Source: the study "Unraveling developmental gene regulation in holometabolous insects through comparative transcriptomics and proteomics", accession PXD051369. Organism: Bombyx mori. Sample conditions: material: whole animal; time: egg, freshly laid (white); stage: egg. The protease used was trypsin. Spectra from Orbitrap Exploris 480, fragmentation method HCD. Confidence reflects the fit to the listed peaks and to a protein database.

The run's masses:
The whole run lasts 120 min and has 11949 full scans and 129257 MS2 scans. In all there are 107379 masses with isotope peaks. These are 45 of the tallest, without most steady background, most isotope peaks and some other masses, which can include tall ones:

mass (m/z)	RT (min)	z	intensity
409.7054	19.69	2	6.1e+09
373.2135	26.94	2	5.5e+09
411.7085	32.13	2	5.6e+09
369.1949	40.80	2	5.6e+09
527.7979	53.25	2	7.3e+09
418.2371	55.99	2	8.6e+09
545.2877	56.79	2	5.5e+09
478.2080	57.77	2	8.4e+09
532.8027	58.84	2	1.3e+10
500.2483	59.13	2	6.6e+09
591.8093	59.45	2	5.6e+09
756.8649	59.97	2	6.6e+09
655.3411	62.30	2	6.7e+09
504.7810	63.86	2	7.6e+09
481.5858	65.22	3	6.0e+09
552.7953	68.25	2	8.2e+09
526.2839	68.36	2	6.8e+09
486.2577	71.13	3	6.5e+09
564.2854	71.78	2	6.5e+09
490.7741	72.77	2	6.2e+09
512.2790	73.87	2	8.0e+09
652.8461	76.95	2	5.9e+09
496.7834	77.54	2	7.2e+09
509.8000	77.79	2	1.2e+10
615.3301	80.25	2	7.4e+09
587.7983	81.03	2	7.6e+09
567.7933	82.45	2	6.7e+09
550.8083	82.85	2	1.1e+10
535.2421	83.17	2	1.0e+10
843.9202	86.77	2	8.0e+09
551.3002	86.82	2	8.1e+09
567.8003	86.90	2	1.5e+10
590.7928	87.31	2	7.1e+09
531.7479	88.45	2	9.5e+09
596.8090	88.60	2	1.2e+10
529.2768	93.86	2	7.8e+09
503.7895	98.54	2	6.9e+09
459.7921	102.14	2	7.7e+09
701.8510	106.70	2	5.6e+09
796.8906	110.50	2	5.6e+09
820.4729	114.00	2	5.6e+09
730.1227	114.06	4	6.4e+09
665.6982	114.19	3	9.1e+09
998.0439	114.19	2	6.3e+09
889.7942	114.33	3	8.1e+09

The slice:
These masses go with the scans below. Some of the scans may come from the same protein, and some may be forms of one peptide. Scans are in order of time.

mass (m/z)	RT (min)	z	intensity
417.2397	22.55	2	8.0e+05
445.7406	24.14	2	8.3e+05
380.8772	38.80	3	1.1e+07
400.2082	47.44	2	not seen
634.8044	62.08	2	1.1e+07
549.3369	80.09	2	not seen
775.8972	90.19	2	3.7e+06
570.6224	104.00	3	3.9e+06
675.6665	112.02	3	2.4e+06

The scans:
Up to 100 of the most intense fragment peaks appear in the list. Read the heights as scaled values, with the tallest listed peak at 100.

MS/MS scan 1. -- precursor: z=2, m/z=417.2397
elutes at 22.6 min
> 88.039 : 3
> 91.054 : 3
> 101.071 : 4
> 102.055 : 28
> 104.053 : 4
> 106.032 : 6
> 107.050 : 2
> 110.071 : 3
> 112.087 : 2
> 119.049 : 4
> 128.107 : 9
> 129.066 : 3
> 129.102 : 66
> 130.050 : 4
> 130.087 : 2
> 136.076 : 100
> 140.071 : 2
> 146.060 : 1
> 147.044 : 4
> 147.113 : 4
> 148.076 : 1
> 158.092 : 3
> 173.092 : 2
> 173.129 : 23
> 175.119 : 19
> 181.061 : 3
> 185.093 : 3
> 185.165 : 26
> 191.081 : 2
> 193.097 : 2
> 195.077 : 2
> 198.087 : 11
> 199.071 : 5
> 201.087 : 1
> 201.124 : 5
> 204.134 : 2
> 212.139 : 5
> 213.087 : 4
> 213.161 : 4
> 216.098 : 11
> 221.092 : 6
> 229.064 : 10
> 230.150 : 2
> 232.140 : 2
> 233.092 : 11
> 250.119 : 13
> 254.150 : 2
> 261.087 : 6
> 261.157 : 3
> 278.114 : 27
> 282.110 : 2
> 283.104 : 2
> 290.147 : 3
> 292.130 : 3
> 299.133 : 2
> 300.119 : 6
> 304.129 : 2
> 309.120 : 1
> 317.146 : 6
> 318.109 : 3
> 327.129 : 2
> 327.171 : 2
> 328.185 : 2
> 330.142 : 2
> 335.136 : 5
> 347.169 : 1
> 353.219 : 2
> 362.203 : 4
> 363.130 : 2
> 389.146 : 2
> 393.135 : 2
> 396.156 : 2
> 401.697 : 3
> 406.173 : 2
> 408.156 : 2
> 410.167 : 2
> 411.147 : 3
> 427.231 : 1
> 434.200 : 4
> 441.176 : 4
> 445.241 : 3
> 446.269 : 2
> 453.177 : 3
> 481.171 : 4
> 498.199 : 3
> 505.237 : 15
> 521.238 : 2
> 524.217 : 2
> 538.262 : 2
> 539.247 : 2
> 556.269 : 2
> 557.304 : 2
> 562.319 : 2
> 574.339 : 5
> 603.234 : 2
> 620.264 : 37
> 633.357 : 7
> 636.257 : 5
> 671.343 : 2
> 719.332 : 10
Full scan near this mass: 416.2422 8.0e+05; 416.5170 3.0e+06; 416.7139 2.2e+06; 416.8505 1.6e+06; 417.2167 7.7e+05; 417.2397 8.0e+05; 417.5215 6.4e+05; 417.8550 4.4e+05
Assignment: TVATVTNK
ID confidence: 90%
From: C2H2-type domain-containing protein (A0A8R2M7G4)
Peak assignments: 129.102: y1-H2O, 173.129: a2, 633.357: y6, 201.124: b2, 362.203: y3, 147.113: y1, 261.157: y2, 130.087: y1-NH3, 562.319: y5, 254.150: b3-H2O

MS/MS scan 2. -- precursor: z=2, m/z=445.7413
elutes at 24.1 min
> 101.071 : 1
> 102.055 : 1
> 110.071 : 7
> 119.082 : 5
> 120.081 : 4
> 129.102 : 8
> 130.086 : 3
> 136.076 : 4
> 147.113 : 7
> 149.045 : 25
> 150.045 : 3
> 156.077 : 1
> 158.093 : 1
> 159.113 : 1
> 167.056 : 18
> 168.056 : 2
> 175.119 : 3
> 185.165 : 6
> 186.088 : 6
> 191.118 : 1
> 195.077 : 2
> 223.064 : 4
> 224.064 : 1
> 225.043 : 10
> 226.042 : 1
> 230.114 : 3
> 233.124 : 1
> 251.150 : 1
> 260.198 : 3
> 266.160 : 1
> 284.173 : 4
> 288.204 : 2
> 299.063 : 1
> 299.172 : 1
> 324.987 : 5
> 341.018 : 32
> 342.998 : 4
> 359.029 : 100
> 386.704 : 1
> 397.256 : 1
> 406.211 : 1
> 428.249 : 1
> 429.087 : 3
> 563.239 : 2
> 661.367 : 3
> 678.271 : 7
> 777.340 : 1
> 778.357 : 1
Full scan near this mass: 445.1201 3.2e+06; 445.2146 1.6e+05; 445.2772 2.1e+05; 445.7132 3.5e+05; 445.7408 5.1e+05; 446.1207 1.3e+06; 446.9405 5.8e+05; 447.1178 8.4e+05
Assignment: TQTYLHK
ID confidence: 70%
From: C2H2-type domain-containing protein (A0A8R2M7G4), if the peptide is right
Peak assignments: 129.102: y1-H2O, 147.113: y1, 110.071: imm H, 284.173: y2, 136.076: imm Y, 661.367: y5, 130.086: y1-NH3, 230.114: b2, 266.160: y2-H2O, 101.071: imm Q, 397.256: y3, 386.704: y6-NH3++

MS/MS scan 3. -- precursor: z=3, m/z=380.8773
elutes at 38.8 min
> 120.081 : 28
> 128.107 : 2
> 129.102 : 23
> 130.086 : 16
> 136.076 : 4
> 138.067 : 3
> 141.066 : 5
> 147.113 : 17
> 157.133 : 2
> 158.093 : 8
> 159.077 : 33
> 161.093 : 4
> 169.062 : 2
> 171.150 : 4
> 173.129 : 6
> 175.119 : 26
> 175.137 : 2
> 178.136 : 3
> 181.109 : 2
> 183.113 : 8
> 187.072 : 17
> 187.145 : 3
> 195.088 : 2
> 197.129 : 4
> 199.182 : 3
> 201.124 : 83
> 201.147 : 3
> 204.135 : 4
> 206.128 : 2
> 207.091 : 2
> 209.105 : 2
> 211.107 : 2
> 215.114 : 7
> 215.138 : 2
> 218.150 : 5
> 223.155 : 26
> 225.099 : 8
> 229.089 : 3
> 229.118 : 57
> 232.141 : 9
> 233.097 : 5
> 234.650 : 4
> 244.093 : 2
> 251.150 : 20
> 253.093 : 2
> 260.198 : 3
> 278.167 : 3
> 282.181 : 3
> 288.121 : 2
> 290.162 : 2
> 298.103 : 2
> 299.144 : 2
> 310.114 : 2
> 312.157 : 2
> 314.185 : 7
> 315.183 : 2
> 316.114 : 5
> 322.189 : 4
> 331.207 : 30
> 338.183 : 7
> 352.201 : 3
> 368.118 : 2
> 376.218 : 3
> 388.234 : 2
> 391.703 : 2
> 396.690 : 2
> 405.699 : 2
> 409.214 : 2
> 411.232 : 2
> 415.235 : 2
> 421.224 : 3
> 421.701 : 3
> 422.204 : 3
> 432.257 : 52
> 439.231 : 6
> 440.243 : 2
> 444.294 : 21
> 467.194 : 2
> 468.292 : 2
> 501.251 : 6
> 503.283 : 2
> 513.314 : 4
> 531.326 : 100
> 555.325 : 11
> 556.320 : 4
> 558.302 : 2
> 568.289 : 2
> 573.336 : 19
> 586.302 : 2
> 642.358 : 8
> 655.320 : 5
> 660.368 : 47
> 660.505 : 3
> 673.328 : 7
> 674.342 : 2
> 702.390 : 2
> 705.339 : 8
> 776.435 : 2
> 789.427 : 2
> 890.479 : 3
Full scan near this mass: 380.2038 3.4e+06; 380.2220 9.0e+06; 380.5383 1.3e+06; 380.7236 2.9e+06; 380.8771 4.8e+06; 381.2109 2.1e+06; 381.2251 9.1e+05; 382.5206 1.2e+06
Assignment: HITSFSHLAK
ID confidence: 99%
From: C2H2-type domain-containing protein (A0A8R2M7G4)
Peak assignments: 201.124: y2-NH3, 120.081: imm F, 223.155: a2, 129.102: y1-H2O, 251.150: b2, 147.113: y1, 130.086: y1-NH3, 555.325: y5, 338.183: int. SHL, 673.328: b6, 439.231: b4, 655.320: b6-H2O, 218.150: y2, 234.650: y4++, 322.189: int. HLA, 421.224: b4-H2O, 890.479: y8, 352.201: b3, 278.167: y5++, 702.390: y6, 789.427: y7, 568.289: b5-H2O, 586.302: b5, 468.292: y4, 405.699: b7++, 396.690: b7-H2O++, 558.302: a5
Probably mixed in: DAELGVR (2+), giving 175.119: y1, 187.072: b2, 316.114: b3, 331.207: y3, 444.294: y4, 573.336: y5

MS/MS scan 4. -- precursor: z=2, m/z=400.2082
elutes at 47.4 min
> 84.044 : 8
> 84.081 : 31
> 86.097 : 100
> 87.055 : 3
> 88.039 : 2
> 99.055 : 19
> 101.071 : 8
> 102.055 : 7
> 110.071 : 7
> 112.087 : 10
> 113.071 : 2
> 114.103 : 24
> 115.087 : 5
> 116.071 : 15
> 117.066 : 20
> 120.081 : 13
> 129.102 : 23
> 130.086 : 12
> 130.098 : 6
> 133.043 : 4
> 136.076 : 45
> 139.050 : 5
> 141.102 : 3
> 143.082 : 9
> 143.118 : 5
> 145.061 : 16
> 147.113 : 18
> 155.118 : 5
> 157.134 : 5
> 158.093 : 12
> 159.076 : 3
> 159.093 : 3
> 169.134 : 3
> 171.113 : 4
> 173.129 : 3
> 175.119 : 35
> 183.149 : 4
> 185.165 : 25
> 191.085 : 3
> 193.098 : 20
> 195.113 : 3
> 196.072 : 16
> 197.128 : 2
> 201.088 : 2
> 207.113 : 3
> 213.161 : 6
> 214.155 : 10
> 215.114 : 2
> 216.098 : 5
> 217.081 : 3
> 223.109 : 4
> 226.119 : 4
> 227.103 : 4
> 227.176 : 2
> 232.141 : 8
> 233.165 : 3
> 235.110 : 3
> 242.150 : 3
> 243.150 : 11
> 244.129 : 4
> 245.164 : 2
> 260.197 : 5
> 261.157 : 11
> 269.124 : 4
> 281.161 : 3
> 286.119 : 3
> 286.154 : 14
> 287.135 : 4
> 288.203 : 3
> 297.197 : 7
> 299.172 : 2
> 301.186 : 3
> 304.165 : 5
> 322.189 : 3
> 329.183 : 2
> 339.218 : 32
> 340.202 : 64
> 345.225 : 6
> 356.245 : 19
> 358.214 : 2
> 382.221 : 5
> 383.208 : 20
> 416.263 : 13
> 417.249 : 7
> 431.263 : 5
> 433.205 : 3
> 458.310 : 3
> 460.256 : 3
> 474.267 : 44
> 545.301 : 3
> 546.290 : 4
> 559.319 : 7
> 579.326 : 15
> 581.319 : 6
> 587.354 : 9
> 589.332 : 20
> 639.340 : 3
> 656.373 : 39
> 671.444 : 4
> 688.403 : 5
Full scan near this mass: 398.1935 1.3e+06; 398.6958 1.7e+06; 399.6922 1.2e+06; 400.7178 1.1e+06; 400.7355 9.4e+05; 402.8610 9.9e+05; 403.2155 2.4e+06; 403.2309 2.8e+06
Assignment: GYYAIGR
ID confidence: 80%
From: C2H2-type domain-containing protein (A0A8R2M7G4), if the peptide is right
Peak assignments: 86.097: imm L/I, 136.076: imm Y, 175.119: y1, 193.098: a2, 579.326: y5, 416.263: y4, 158.093: y1-NH3, 112.087: imm R-NH3, 232.141: y2, 345.225: y3, 242.150: int. AIG, 215.114: y2-NH3

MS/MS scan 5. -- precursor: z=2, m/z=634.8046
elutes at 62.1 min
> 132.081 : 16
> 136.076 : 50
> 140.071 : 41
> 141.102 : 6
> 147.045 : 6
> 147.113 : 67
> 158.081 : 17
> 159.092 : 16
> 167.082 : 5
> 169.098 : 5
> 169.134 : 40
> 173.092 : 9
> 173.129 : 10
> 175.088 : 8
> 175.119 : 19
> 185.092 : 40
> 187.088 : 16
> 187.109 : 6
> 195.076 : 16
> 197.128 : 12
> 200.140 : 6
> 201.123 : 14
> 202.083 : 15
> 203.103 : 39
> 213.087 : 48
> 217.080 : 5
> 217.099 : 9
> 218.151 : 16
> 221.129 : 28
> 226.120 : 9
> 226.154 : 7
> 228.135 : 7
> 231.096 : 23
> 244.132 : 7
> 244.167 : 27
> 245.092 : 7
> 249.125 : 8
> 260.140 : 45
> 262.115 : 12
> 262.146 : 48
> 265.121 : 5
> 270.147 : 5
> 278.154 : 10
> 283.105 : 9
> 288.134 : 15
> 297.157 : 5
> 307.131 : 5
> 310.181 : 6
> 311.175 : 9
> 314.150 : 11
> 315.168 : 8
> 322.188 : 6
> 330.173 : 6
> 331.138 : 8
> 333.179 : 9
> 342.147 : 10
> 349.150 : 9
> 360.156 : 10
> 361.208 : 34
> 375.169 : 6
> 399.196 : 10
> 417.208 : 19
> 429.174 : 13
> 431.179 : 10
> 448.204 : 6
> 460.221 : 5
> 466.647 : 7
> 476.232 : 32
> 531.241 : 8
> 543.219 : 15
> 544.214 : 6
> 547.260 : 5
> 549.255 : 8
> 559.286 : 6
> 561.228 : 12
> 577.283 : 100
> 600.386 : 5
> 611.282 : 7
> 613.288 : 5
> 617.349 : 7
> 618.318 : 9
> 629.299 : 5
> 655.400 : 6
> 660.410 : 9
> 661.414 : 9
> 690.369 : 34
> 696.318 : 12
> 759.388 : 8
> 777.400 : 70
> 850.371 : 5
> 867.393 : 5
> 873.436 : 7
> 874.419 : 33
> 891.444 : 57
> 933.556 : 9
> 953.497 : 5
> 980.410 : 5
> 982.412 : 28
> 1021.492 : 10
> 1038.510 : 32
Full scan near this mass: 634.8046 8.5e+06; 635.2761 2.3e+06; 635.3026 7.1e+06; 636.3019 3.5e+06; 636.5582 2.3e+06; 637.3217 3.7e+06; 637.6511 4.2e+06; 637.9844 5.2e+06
Assignment: ETFNSITDVDK
ID confidence: 99%
From: C2H2-type domain-containing protein (A0A8R2M7G4)
Peak assignments: 577.283: y5, 777.400: y7, 147.113: y1, 891.444: y8, 213.087: b2-H2O, 203.103: a2, 690.369: y6, 361.208: y3, 874.419: y8-NH3, 476.232: y4, 1038.510: y9, 231.096: b2, 561.228: b5-H2O, 1021.492: y9-NH3, 360.156: b3-H2O, 431.179: int. TDVD, 349.150: int. FNS, 331.138: int. FNS-H2O, 759.388: y7-H2O, 315.168: int. NSI, 873.436: y8-H2O, 244.132: y2-H2O, 297.157: int. NSI-H2O

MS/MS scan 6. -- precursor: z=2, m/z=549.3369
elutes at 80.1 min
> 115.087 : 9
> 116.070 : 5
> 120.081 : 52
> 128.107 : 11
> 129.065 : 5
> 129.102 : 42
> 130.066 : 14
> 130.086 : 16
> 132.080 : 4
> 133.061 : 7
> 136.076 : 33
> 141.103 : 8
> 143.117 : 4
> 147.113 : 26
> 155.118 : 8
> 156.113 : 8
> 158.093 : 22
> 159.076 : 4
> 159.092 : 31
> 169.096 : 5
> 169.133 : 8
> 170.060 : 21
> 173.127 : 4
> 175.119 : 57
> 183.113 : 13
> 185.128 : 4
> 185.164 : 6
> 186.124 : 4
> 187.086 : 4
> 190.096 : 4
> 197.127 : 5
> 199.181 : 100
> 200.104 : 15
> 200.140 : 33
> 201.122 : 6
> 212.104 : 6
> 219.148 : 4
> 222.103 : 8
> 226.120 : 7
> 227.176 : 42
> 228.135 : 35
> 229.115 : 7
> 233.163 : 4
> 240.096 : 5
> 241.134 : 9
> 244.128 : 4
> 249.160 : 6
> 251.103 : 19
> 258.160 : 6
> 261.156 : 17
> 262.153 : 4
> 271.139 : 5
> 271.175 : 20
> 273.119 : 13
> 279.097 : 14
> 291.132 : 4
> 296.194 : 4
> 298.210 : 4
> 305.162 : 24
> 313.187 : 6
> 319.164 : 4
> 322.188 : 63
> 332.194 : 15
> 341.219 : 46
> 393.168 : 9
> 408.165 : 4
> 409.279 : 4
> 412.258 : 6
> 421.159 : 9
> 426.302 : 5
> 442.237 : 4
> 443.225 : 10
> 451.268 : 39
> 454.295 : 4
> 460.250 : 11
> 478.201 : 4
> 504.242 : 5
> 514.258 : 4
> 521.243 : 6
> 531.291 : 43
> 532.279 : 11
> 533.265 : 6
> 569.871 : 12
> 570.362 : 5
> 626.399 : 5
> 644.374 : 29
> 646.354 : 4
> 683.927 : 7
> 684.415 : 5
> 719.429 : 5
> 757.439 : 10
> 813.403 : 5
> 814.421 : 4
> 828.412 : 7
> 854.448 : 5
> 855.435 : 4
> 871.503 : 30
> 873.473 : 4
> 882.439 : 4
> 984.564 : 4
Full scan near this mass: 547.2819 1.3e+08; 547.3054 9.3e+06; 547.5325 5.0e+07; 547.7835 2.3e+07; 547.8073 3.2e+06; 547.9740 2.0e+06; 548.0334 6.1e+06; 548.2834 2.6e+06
Assignment: LLNLIAQANK
ID confidence: 99%
From: C2H2-type domain-containing protein (A0A8R2M7G4)
Peak assignments: 199.181: a2, 341.219: b3, 531.291: y5, 129.102: y1-H2O, 227.176: b2, 871.503: y8, 644.374: y6, 147.113: y1, 261.156: y2, 130.086: y1-NH3, 332.194: y3, 460.250: y4, 443.225: y4-NH3, 313.187: int. IAQ, 412.258: int. NLIA, 271.139: int. AQA, 514.258: y5-NH3, 244.128: y2-NH3

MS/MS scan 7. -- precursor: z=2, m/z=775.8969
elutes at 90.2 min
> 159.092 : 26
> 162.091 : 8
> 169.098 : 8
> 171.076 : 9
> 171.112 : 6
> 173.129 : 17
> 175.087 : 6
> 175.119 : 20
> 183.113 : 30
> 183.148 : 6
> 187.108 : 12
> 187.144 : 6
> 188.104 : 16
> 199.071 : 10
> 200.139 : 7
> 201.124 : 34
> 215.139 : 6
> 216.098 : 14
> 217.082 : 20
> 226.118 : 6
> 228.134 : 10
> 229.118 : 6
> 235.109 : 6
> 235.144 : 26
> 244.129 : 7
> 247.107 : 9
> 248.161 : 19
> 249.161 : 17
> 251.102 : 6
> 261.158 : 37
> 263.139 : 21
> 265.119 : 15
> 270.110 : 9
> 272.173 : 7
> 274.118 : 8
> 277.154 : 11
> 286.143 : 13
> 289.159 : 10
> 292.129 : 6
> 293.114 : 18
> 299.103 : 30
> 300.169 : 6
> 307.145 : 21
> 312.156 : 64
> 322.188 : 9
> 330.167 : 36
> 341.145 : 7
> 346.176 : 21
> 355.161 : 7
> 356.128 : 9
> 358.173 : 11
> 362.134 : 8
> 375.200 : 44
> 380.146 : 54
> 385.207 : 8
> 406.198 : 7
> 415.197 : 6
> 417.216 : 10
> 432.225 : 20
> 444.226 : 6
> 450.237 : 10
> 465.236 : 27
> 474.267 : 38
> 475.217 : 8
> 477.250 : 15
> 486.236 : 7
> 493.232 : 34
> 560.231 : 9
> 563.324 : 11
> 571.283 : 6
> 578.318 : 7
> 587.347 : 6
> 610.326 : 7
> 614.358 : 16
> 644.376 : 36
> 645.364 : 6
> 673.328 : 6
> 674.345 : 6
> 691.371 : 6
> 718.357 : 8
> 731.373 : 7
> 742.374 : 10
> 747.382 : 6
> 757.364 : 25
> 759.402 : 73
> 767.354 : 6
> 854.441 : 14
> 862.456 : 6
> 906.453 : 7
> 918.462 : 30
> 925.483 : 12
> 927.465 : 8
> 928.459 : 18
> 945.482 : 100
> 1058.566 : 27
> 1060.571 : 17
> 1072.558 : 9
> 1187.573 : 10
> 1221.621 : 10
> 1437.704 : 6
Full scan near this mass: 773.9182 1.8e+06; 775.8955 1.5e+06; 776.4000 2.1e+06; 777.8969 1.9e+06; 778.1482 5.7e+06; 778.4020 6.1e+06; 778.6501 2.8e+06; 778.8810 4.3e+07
Assignment: ISEYIWN[+0.9840]GIVNNK
ID confidence: 98%
From: C2H2-type domain-containing protein (A0A8R2M7G4)
Peak assignments: 945.482: y8, 759.402: y7, 312.156: b3-H2O, 380.146: int. SEY, 375.200: y3, 474.267: y4, 261.158: y2, 330.167: b3, 644.376: y6, 201.124: b2, 493.232: b4, 183.113: b2-H2O, 1058.566: y9, 465.236: a4, 159.092: imm W, 217.082: int. SE, 928.459: y8-NH3, 293.114: int. EY, 173.129: a2, 249.161: int. YI-CO, 265.119: int. EY-CO, 358.173: y3-NH3, 277.154: int. YI, 199.071: int. SE-H2O, 1221.621: y10, 742.374: y7-NH3, 362.134: int. SEY-H2O, 475.217: b4-H2O, 385.207: int. N[+0.9840]GIV, 406.198: int. EYI, 244.129: y2-NH3, 415.197: int. IWN[+0.9840], 171.112: int. GI, 1437.704: y12, 587.347: y5, 300.169: int. IW

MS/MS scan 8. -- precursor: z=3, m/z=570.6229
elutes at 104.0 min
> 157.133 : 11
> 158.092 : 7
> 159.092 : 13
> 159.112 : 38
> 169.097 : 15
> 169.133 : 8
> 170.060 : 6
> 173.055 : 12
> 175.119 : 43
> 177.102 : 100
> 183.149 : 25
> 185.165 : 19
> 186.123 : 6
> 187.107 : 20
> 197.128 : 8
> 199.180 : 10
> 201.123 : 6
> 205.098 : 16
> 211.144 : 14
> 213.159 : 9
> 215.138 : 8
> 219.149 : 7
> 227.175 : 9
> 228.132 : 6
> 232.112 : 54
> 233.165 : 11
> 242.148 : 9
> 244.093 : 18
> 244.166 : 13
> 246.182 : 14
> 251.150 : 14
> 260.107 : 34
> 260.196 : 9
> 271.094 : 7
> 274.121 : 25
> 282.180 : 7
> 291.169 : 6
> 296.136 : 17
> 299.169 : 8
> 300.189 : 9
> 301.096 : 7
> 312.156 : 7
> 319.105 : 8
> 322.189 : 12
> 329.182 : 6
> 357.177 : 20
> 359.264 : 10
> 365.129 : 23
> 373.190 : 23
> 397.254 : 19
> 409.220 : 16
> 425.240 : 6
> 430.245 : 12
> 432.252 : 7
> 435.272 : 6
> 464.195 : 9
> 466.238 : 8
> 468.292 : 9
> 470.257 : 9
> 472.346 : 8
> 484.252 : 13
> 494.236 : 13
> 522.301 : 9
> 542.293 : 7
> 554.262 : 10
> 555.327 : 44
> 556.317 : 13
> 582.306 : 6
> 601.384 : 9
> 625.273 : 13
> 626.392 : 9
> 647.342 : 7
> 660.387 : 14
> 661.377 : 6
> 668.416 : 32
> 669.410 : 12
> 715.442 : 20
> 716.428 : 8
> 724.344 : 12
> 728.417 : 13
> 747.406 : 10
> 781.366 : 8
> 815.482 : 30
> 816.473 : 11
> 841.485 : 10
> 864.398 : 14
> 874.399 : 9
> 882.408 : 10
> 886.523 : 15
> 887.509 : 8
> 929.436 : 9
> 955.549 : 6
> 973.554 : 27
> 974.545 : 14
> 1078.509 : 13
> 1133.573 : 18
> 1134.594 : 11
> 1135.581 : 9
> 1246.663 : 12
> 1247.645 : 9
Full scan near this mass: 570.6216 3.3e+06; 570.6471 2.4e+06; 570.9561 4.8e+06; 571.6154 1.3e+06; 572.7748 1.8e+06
Assignment: GFC[+57.0215]VLC[+57.0215]SAFLSAHLK
ID confidence: 99%
From: C2H2-type domain-containing protein (A0A8R2M7G4)
Peak assignments: 177.102: a2, 555.327: y5, 668.416: y6, 815.482: y7, 973.554: y9, 373.190: int. C[+57.0215]VL, 365.129: b3, 397.254: y3, 1133.573: y10, 296.136: int. SAH, 409.220: int. LSAH, 205.098: b2, 886.523: y8, 1246.663: y11, 322.189: int. AHL, 468.292: y4, 260.196: y2, 464.195: b4, 319.105: int. C[+57.0215]SA, 301.096: int. C[+57.0215]SA-H2O, 955.549: y9-H2O

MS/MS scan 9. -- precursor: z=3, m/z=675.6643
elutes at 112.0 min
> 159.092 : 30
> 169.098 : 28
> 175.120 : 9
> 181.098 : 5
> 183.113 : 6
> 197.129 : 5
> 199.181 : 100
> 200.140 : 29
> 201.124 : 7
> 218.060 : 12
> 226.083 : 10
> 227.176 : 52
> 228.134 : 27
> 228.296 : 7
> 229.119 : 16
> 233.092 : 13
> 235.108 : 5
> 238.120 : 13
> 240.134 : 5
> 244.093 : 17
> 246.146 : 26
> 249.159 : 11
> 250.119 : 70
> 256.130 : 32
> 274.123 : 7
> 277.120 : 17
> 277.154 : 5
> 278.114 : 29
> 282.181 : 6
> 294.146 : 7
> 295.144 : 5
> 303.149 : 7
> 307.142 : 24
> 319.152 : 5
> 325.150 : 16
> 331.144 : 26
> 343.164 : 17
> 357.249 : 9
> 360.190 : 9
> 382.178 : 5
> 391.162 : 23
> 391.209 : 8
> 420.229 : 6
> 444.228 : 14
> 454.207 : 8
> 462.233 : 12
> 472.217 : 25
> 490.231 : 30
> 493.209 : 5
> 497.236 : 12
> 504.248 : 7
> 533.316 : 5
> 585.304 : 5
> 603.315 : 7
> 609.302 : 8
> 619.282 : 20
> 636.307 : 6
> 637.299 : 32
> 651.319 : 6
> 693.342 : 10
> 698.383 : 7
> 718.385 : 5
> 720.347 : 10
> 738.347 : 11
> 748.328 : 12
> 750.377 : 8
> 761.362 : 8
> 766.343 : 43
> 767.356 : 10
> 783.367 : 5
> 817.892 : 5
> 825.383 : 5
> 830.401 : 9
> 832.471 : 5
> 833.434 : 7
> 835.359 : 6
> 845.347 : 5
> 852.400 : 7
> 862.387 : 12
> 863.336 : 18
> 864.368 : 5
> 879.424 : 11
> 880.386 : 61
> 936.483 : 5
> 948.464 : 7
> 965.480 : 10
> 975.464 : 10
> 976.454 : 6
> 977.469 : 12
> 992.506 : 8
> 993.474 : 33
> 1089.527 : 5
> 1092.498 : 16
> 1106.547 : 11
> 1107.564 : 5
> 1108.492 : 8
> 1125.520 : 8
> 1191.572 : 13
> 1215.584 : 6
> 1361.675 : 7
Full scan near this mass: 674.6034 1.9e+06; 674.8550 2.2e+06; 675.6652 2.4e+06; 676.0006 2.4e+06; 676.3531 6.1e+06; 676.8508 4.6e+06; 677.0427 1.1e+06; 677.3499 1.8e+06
Assignment: NYILC[+57.0215]GIVDFHC[+57.0215]LLC[+57.0215]K
ID confidence: 99%
From: C2H2-type domain-containing protein (A0A8R2M7G4)
Peak assignments: 250.119: a2, 278.114: b2, 307.142: y2, 1092.498: y8, 1191.572: y9, 977.469: y7, 693.342: y5, 830.401: y6, 761.362: y12++, 1361.675: y11, 420.229: y3, 533.316: y4, 817.892: y13++

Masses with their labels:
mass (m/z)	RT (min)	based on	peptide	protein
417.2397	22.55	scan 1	TVATVTNK	C2H2-type domain-containing protein (A0A8R2M7G4)
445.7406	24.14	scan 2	TQTYLHK (uncertain)	C2H2-type domain-containing protein (A0A8R2M7G4), if the peptide is right
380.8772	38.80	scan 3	HITSFSHLAK	C2H2-type domain-containing protein (A0A8R2M7G4)
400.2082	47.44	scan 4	GYYAIGR (uncertain)	C2H2-type domain-containing protein (A0A8R2M7G4), if the peptide is right
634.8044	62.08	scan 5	ETFNSITDVDK	C2H2-type domain-containing protein (A0A8R2M7G4)
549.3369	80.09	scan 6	LLNLIAQANK	C2H2-type domain-containing protein (A0A8R2M7G4)
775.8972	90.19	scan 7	ISEYIWN[+0.9840]GIVNNK	C2H2-type domain-containing protein (A0A8R2M7G4)
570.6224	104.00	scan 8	GFC[+57.0215]VLC[+57.0215]SAFLSAHLK	C2H2-type domain-containing protein (A0A8R2M7G4)
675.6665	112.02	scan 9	NYILC[+57.0215]GIVDFHC[+57.0215]LLC[+57.0215]K	C2H2-type domain-containing protein (A0A8R2M7G4)

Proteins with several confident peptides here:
- Scans 1, 3, 5, 6, 7, 8 and 9: 7 peptides of C2H2-type domain-containing protein (A0A8R2M7G4). These scans cover residues 9-35, 121-133, 204-211, 219-228, 316-330 and 474-483 of its 532 residues. Scans 2 and 4 may belong here too.